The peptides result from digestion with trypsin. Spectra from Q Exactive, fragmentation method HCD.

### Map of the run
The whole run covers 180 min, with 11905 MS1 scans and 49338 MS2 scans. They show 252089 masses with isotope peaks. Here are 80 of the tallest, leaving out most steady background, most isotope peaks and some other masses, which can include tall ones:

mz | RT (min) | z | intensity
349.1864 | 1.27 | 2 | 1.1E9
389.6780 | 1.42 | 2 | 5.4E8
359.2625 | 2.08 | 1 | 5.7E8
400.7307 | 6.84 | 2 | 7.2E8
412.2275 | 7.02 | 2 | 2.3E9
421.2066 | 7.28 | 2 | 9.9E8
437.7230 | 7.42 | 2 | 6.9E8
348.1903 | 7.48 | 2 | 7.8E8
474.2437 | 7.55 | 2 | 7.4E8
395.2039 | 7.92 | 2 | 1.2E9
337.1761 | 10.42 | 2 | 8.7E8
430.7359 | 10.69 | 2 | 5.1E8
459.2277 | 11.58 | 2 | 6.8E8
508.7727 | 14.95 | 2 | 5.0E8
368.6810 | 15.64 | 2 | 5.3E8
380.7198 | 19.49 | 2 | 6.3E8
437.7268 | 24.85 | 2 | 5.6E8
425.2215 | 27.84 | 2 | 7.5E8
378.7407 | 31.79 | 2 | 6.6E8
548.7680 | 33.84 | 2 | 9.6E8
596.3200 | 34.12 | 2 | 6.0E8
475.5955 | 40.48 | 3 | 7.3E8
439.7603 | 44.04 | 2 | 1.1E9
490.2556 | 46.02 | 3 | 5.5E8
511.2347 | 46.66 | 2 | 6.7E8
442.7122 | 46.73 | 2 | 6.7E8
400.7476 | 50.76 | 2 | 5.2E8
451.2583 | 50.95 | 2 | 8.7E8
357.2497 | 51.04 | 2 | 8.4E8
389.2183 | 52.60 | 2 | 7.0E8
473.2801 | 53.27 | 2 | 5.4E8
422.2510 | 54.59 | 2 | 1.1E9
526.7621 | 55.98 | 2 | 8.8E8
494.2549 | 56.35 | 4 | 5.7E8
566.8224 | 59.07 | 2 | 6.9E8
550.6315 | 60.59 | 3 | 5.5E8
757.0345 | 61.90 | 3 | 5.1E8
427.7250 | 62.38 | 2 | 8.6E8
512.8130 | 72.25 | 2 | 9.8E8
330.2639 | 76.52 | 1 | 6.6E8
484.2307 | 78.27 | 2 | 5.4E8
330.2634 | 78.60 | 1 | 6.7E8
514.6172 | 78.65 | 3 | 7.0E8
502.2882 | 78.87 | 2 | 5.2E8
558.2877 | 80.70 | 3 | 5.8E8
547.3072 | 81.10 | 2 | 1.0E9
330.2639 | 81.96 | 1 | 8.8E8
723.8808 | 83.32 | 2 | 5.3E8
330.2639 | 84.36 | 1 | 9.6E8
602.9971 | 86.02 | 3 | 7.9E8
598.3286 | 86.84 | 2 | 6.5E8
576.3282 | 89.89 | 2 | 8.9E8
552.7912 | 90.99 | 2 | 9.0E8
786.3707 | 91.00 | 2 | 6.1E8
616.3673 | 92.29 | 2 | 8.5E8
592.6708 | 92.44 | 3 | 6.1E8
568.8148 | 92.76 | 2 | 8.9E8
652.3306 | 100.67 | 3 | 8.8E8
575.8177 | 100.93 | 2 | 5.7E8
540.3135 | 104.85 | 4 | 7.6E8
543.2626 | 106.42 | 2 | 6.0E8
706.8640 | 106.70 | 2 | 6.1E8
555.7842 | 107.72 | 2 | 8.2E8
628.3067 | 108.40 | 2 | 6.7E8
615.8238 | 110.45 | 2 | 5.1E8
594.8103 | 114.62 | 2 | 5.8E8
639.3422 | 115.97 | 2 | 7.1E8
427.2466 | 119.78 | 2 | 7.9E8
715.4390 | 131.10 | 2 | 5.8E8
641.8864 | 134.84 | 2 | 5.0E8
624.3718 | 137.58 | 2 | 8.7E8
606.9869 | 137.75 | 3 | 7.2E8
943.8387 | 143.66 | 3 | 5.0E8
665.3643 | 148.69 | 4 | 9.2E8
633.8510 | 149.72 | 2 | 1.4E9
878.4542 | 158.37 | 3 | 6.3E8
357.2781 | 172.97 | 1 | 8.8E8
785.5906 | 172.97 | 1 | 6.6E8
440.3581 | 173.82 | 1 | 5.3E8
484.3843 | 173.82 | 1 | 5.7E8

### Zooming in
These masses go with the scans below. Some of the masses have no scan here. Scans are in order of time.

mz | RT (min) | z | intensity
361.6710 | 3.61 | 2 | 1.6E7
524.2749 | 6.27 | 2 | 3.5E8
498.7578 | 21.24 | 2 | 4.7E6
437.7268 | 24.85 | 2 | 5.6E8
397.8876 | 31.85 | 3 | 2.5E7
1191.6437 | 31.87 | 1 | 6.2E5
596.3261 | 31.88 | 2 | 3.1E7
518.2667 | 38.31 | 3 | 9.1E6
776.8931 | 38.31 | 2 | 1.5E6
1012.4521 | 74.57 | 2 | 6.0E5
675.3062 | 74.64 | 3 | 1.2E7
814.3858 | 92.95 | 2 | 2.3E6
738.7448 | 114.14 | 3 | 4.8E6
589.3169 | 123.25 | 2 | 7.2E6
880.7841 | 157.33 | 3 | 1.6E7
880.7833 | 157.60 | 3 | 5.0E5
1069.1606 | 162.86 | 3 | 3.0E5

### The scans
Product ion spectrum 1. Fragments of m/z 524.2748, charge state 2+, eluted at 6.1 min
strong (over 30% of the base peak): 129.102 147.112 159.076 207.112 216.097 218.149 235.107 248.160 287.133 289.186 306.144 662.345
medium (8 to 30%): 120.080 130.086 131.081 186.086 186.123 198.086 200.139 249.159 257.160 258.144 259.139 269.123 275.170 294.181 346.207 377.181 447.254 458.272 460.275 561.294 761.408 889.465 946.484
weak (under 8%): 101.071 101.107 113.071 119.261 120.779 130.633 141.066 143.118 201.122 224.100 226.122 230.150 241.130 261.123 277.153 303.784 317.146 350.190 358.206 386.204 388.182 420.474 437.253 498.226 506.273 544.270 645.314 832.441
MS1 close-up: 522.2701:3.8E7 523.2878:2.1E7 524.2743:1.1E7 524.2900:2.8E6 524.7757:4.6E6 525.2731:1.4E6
Putative peptide: TGGAVTNTAQK, probability 0.99
Marked peaks:
101.071: imm(Q)
101.107: imm(K)
129.102: y1-H2O
130.086: y1-NH3
131.081: a2
141.066: b2-H2O
147.112: y1
159.076: b2
186.086: internal GGA
198.086: b3-H2O
201.122: internal VT
216.097: b3
257.160: y2-H2O
258.144: y2-NH3
259.139: a4
269.123: b4-H2O
275.170: y2
287.133: b4
317.146: internal TNT
346.207: y3
358.206: a5
386.204: b5
388.182: internal TNTA
447.254: y4
544.270: y5-NH3
561.294: y5
645.314: y6-NH3
662.345: y6
761.408: y7
832.441: y8
889.465: y9
946.484: y10

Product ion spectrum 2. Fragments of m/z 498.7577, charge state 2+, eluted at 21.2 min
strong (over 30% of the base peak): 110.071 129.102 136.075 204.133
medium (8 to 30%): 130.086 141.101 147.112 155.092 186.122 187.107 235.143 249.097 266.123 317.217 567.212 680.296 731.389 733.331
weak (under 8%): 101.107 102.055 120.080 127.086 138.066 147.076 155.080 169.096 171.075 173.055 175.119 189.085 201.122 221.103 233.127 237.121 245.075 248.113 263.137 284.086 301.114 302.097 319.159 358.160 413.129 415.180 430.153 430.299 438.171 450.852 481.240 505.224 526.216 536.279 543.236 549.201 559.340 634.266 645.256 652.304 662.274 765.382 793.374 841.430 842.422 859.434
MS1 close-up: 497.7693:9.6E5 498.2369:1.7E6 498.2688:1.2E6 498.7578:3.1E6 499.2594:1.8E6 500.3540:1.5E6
Putative peptide: HQGDELLGK, probability 0.99
Marked peaks:
101.107: imm(K)
102.055: imm(E)
110.071: imm(H)
129.102: y1-H2O
130.086: y1-NH3
147.112: y1
173.055: internal GD
186.122: y2-H2O
187.107: y2-NH3
204.133: y2
245.075: internal DE
248.113: b2-H2O
249.097: b2-NH3
266.123: b2
284.086: internal GDE-H2O
301.114: internal QGD
302.097: internal GDE
317.217: y3
358.160: internal DEL
415.180: internal GDEL
430.153: internal QGDE
430.299: y4
438.171: b4
549.201: b5-H2O
559.340: y5
567.212: b5
652.304: a6
680.296: b6
731.389: y7
765.382: a7
793.374: b7
841.430: y8-H2O
842.422: y8-NH3

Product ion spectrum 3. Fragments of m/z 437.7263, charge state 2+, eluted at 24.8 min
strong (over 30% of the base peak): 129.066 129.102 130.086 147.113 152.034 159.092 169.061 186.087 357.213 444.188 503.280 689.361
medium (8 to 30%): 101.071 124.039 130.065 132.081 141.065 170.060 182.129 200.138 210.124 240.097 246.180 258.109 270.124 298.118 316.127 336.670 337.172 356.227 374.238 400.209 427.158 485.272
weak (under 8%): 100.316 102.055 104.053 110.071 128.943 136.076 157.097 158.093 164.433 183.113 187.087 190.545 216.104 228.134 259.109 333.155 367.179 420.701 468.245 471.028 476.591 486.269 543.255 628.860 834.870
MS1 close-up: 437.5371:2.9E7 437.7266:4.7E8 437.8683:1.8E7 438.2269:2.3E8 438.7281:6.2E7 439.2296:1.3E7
Putative peptide: GQWEQVK, probability 0.95
Marked peaks:
101.071: imm(Q)
102.055: imm(E)
129.102: y1-H2O
130.086: y1-NH3
147.113: y1
158.093: a2
159.092: imm(W)
169.061: b2-NH3
186.087: b2
200.138: internal QV-CO
228.134: internal QV
240.097: internal EQ-H2O
246.180: y2
258.109: internal EQ
298.118: internal WE-H2O
316.127: internal WE
336.670: y5-NH3++
356.227: y3-H2O
357.213: y3-NH3
374.238: y3
400.209: y6-H2O++
444.188: internal QWE
485.272: y4-H2O
503.280: y4
543.255: internal WEQV
689.361: y5

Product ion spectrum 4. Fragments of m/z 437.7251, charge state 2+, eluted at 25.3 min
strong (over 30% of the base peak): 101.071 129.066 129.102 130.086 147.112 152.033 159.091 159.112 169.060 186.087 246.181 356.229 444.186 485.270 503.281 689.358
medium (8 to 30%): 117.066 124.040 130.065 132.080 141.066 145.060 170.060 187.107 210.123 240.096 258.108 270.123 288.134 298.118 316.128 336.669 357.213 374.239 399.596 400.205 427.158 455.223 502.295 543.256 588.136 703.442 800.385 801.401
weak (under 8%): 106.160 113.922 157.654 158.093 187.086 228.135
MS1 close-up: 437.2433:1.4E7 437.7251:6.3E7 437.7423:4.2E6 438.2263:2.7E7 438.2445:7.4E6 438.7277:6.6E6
The same precursor as scan 3. Shared peaks include that scan's b2, y1, y2, y3, y4 and y5.
Putative peptide: GQWEQVK, probability 0.95
Marked peaks:
101.071: imm(Q)
129.102: y1-H2O
130.086: y1-NH3
147.112: y1
158.093: a2
159.091: imm(W)
169.060: b2-NH3
186.087: b2
228.135: internal QV
240.096: internal EQ-H2O
246.181: y2
258.108: internal EQ
288.134: internal WE-CO
298.118: internal WE-H2O
316.128: internal WE
336.669: y5-NH3++
356.229: y3-H2O
357.213: y3-NH3
374.239: y3
400.205: y6-H2O++
444.186: internal QWE
485.270: y4-H2O
503.281: y4
543.256: internal WEQV
689.358: y5
800.385: y6-NH3

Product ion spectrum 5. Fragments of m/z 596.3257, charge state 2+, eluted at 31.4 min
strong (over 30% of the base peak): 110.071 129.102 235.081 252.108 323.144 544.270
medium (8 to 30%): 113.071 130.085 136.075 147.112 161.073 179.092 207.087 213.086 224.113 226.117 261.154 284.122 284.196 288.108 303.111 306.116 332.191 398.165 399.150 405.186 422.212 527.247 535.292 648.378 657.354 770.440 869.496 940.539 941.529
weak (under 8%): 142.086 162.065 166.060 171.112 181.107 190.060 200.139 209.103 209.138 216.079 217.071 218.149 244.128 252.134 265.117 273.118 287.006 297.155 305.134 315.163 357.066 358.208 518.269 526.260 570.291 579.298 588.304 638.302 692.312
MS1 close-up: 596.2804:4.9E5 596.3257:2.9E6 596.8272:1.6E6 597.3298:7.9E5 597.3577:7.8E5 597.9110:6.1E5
Putative peptide: NHAVILPDANK, probability 0.99
Marked peaks:
110.071: imm(H)
129.102: y1-H2O
130.085: y1-NH3
147.112: y1
171.112: internal AV
181.107: internal HA-CO
209.103: internal HA
213.086: internal PD
224.113: a2
235.081: b2-NH3
244.128: y2-NH3
252.108: b2
261.154: y2
284.122: internal PDA
284.196: internal AVI
305.134: b3-H2O
306.116: b3-NH3
315.163: y3-NH3
323.144: b3
332.191: y3
398.165: internal PDAN
405.186: b4-NH3
422.212: b4
518.269: b5-NH3
526.260: y5-H2O
527.247: y5-NH3
535.292: b5
544.270: y5
648.378: b6
657.354: y6
770.440: y7
869.496: y8
940.539: y9

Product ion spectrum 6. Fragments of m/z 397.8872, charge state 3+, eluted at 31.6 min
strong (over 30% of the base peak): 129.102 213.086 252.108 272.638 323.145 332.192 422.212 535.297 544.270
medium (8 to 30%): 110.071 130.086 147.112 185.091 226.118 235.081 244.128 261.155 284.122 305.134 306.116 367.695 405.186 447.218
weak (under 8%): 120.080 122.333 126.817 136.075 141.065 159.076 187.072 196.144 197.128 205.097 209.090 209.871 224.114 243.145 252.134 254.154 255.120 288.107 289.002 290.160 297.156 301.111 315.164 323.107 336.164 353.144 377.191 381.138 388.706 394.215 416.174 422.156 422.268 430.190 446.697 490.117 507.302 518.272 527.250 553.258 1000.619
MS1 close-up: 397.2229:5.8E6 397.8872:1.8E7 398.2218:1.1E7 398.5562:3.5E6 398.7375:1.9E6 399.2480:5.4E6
Same neutral mass as scan 5, in a different charge state and at about the same time. The peaks in common include scan 5's b2, b3, b4, b5, y1, y2, y3 and y5.
Putative peptide: NHAVILPDANK, probability 0.99
Marked peaks:
110.071: imm(H)
129.102: y1-H2O
130.086: y1-NH3
147.112: y1
159.076: internal DA-CO
185.091: internal PD-CO
187.072: internal DA
213.086: internal PD
224.114: y4++
235.081: b2-NH3
243.145: y2-H2O
244.128: y2-NH3
252.108: b2
261.155: y2
272.638: y5++
284.122: internal PDA
301.111: internal DAN
305.134: b3-H2O
306.116: b3-NH3
315.164: y3-NH3
323.145: b3
332.192: y3
394.215: a4
405.186: b4-NH3
422.212: b4
430.190: y4-NH3
447.218: y4
507.302: a5
518.272: b5-NH3
535.297: b5
544.270: y5

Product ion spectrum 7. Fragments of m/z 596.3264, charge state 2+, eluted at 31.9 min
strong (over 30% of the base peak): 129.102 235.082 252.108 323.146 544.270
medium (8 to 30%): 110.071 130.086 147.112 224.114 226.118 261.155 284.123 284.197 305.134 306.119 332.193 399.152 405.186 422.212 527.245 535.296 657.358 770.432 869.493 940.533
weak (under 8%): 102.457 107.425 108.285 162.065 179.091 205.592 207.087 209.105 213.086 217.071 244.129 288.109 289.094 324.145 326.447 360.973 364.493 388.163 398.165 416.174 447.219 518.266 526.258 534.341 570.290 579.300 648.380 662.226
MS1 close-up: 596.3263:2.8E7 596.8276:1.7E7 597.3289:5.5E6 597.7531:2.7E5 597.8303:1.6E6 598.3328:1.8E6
Same precursor as scan 5. The peaks in common include scan 5's b5, b6, y1, y2, y3, y5, y6 and y7.
Putative peptide: NHAVILPDANK, probability 0.99
Marked peaks:
110.071: imm(H)
129.102: y1-H2O
130.086: y1-NH3
147.112: y1
209.105: internal HA
213.086: internal PD
224.114: a2
235.082: b2-NH3
244.129: y2-NH3
252.108: b2
261.155: y2
284.123: internal PDA
284.197: internal AVI
305.134: b3-H2O
306.119: b3-NH3
323.146: b3
332.193: y3
398.165: internal PDAN
405.186: b4-NH3
422.212: b4
447.219: y4
518.266: b5-NH3
526.258: y5-H2O
527.245: y5-NH3
535.296: b5
544.270: y5
648.380: b6
657.358: y6
770.432: y7

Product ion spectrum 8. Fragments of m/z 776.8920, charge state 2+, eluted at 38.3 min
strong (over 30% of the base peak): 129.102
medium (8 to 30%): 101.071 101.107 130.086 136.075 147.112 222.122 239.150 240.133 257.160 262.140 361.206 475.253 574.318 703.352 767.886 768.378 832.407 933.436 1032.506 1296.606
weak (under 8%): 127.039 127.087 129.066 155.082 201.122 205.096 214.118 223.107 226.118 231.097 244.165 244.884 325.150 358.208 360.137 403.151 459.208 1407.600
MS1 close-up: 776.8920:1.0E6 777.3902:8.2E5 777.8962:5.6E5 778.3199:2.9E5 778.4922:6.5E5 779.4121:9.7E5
Putative peptide: KQTYVTEEVNVDK, probability 0.99
Marked peaks:
101.071: imm(Q)
101.107: a1
129.102: y1-H2O
130.086: y1-NH3
136.075: imm(Y)
147.112: y1
201.122: internal VT
214.118: internal VN
231.097: internal TE
239.150: b2-H2O
240.133: b2-NH3
257.160: b2
262.140: y2
358.208: b3
360.137: internal TEE
361.206: y3
459.208: internal VTEE
475.253: y4
574.318: y5
703.352: y6
767.886: prec-H2O++
768.378: prec-NH3++
832.407: y7
933.436: y8
1032.506: y9
1296.606: y11

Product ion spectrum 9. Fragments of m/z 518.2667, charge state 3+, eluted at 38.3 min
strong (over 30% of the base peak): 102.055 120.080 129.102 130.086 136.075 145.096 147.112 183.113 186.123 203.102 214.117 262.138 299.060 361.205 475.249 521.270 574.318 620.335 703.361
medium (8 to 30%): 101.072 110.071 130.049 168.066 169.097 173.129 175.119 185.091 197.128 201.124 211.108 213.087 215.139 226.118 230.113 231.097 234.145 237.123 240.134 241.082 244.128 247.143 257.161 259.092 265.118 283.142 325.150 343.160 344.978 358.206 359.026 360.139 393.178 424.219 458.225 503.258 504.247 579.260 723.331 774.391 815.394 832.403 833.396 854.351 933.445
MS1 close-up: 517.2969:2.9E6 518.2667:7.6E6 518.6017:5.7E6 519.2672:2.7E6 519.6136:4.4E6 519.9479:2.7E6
The same neutral mass as scan 8, in a different charge state and at about the same time. The peaks in common include that scan's y1, y2, y3, y4, y5, y6, y7 and y8.
Putative peptide: KQTYVTEEVNVDK, probability 0.99
Marked peaks:
101.072: imm(Q)
102.055: imm(E)
120.080: b2-H2O++
129.102: y1-H2O
130.086: y1-NH3
136.075: imm(Y)
147.112: y1
173.129: internal VT-CO
183.113: internal VT-H2O
186.123: internal VN-CO
201.124: internal VT
203.102: internal TE-CO
213.087: internal TE-H2O
214.117: internal VN
230.113: internal QT
231.097: internal TE
237.123: internal TY-CO
240.134: b2-NH3
241.082: internal EE-H2O
244.128: y2-H2O
257.161: b2
259.092: internal EE
262.138: y2
265.118: internal TY
325.150: internal EVN-H2O
343.160: internal EVN
358.206: b3
360.139: internal TEE
361.205: y3
393.178: internal QTY
458.225: y4-NH3
475.249: y4
503.258: b4-H2O
504.247: b4-NH3
521.270: b4
574.318: y5
620.335: b5
703.361: y6
832.403: y7
833.396: b7-NH3
933.445: y8

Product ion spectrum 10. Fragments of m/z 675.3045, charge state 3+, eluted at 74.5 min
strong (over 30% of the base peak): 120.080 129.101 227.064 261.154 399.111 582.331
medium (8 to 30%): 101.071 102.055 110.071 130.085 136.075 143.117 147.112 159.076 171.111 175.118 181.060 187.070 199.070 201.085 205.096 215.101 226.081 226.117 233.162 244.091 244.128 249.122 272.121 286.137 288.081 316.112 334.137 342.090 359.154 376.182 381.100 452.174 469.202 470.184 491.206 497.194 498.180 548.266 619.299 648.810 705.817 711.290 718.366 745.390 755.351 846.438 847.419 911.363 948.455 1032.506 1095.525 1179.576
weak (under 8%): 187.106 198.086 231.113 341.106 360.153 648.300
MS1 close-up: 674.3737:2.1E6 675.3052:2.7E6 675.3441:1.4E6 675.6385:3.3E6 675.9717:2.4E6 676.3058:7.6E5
Putative peptide: QDDGVVDAEFTEVKDDNK, probability 0.99
Marked peaks:
101.071: a1
102.055: imm(E)
120.080: imm(F)
129.101: y1-H2O
130.085: y1-NH3
147.112: y1
159.076: internal DA-CO
187.070: internal DA
187.106: internal VD-CO
201.085: internal AE
215.101: internal VD
226.081: b2-H2O
227.064: b2-NH3
231.113: internal FT-H2O
244.091: b2
244.128: y2-NH3
249.122: internal FT
261.154: y2
272.121: internal DGV
286.137: internal VDA
288.081: internal DDG
316.112: internal DAE
341.106: b3-H2O
342.090: b3-NH3
359.154: y3-NH3
376.182: y3
399.111: b4-NH3
491.206: y4
497.194: b5-H2O
498.180: b5-NH3
548.266: y9++
619.299: y5
648.300: y11++
705.817: y12++
711.290: b7-H2O
718.366: y6
755.351: y13++
911.363: b9-H2O
948.455: y8
1095.525: y9

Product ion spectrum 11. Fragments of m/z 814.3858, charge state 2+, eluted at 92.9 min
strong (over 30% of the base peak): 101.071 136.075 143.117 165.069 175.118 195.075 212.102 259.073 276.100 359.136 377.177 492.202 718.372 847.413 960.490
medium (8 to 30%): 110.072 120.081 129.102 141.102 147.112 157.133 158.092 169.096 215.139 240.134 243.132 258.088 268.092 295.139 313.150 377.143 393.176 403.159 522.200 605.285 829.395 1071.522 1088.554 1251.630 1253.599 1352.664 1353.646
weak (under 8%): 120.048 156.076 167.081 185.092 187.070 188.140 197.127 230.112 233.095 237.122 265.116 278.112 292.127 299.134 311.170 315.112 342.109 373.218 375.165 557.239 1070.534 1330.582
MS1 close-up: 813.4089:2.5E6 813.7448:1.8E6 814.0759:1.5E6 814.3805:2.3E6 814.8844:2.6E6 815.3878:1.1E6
Putative peptide: M[Oxidation]QTYQIELLDSDR, probability 0.99
Marked peaks:
101.071: imm(Q)
120.048: a1
136.075: imm(Y)
158.092: y1-NH3
175.118: y1
212.102: b2-CH4SO
215.139: internal IE-CO
230.112: internal QT
237.122: internal TY-CO
243.132: internal IE
258.088: b2-H2O
259.073: b2-NH3
265.116: internal TY
276.100: b2
292.127: internal YQ
313.150: b3-CH4SO
359.136: b3-H2O
375.165: internal QTY-H2O
377.177: y3
393.176: internal QTY
492.202: y4
522.200: b4-H2O
605.285: y5
718.372: y6
829.395: y7-H2O
847.413: y7
960.490: y8
1070.534: y9-H2O
1071.522: y9-NH3
1088.554: y9
1352.664: y11

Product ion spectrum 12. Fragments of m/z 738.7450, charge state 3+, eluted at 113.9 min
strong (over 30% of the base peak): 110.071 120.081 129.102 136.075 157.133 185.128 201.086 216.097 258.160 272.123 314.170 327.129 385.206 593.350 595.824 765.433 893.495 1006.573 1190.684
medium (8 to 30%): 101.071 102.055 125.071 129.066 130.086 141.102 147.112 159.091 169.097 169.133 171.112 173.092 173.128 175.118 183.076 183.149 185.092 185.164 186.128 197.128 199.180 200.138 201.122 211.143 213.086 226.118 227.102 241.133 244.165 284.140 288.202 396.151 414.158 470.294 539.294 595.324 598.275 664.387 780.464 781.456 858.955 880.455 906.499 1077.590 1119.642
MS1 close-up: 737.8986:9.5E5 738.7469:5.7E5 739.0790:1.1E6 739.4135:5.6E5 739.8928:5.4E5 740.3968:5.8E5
Putative peptide: LAEALPDNSIAILQTAPAHIR, probability 0.99
Marked peaks:
101.071: imm(Q)
102.055: imm(E)
110.071: imm(H)
157.133: a2
175.118: y1
185.128: b2
272.123: internal AEA
288.202: y2
314.170: b3
327.129: internal PDN
385.206: b4
414.158: internal PDNS
593.350: y5
664.387: y6
765.433: y7
893.495: y8
906.499: y17-H2O++
1006.573: y9

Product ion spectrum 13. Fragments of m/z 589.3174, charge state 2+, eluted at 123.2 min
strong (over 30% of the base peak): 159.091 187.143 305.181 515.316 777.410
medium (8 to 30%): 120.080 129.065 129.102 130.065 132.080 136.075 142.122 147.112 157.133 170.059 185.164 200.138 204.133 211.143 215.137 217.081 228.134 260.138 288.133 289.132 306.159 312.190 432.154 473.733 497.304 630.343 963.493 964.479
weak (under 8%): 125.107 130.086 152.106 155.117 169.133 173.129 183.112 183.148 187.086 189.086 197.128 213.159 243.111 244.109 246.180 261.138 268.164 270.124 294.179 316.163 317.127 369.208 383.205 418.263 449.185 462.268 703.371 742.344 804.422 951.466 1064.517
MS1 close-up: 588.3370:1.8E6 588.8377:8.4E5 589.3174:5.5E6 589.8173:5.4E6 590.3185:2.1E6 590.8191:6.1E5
Putative peptide: ITWFDPLTGK, probability 0.99
Marked peaks:
120.080: imm(F)
129.102: y1-H2O
130.086: y1-NH3
147.112: y1
159.091: imm(W)
183.148: internal PL-CO
187.143: a2
197.128: b2-H2O
204.133: y2
211.143: internal PL
215.137: b2
260.138: internal TW-CO
270.124: internal TW-H2O
288.133: internal TW
294.179: internal PLT-H2O
305.181: y3
312.190: internal PLT
369.208: internal PLTG
383.205: b3-H2O
418.263: y4
473.733: y8-NH3++
497.304: y5-H2O
515.316: y5
630.343: y6
777.410: y7
963.493: y8

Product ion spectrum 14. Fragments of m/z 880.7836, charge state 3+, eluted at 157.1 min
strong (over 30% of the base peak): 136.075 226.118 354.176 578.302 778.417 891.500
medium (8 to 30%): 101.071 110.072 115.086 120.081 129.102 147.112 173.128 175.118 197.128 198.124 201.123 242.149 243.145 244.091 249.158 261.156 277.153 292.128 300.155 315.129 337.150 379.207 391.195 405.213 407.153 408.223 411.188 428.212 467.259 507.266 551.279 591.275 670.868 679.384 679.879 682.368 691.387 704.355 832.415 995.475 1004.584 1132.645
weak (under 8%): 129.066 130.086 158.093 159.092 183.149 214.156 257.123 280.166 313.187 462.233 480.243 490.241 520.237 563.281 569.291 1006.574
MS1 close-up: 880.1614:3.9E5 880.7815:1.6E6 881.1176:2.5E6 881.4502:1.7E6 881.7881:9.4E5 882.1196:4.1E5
Putative peptide: EPVTAALPISGPYAM[Oxidation]EAFGDVVFGGK as its M+1 isotope, probability 0.80; something unlisted, probability 0.20
Marked peaks:
120.081: imm(F)
129.102: y1-H2O
130.086: y1-NH3
136.075: imm(Y)
147.112: y1
243.145: y3-H2O
261.156: y3
391.195: y4-NH3
408.223: y4
480.243: b5-H2O
490.241: y10-NH3++
551.279: b6-H2O
563.281: y11++
569.291: b6
682.368: b7
704.355: y7-NH3
778.417: y8

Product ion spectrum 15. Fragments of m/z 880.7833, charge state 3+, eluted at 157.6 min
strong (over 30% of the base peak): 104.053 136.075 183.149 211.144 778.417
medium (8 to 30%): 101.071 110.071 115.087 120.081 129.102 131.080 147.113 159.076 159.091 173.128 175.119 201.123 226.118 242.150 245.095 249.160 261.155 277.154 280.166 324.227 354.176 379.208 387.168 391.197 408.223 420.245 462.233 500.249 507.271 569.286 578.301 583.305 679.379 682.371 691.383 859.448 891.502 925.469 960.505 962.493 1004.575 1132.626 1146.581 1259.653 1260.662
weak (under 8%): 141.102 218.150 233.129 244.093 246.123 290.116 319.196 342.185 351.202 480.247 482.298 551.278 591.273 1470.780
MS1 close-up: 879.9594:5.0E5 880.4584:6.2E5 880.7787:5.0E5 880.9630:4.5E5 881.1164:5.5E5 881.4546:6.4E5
Putative peptide: EPVTAALPISGPYAM[Oxidation]EAFGDVVFGGK as its M+1 isotope, probability 0.80; something unlisted, probability 0.20
Marked peaks:
104.053: imm(M)
120.081: imm(F)
129.102: y1-H2O
131.080: y3++
136.075: imm(Y)
147.113: y1
261.155: y3
324.227: internal LPI
391.197: y4-NH3
408.223: y4
480.247: b5-H2O
551.278: b6-H2O
569.286: b6
682.371: b7
778.417: y8
925.469: y9

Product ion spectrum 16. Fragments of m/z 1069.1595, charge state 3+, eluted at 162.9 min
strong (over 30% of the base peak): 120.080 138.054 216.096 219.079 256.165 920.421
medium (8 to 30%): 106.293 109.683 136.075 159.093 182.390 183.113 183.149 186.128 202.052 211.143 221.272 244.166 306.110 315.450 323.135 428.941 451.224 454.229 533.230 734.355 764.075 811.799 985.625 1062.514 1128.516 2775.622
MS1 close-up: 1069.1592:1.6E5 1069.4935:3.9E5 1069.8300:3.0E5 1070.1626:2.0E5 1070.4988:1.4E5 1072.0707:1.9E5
Putative peptide: AM[Oxidation]SQVTEFTAPLQDWINEHAWGSTWQR, probability 0.90
Marked peaks:
120.080: imm(F)
159.093: imm(W)
219.079: b2
306.110: b3
454.229: internal PLQD
533.230: b5
734.355: y6
920.421: y7
1062.514: y17++
1128.516: y9

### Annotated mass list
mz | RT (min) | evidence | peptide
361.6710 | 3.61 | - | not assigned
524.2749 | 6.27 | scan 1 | TGGAVTNTAQK
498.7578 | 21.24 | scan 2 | HQGDELLGK
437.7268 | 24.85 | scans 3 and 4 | GQWEQVK
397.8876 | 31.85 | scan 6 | NHAVILPDANK
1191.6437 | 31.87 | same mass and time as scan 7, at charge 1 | NHAVILPDANK
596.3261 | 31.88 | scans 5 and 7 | NHAVILPDANK
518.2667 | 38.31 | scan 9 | KQTYVTEEVNVDK
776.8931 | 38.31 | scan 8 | KQTYVTEEVNVDK
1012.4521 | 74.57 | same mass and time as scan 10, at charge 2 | QDDGVVDAEFTEVKDDNK
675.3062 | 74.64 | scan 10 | QDDGVVDAEFTEVKDDNK
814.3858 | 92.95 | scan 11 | M[Oxidation]QTYQIELLDSDR
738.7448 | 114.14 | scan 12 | LAEALPDNSIAILQTAPAHIR
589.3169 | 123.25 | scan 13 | ITWFDPLTGK
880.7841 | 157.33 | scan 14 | EPVTAALPISGPYAM[Oxidation]EAFGDVVFGGK as its M+1 isotope (uncertain)
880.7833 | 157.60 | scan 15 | EPVTAALPISGPYAM[Oxidation]EAFGDVVFGGK as its M+1 isotope (uncertain)
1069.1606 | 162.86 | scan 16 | AM[Oxidation]SQVTEFTAPLQDWINEHAWGSTWQR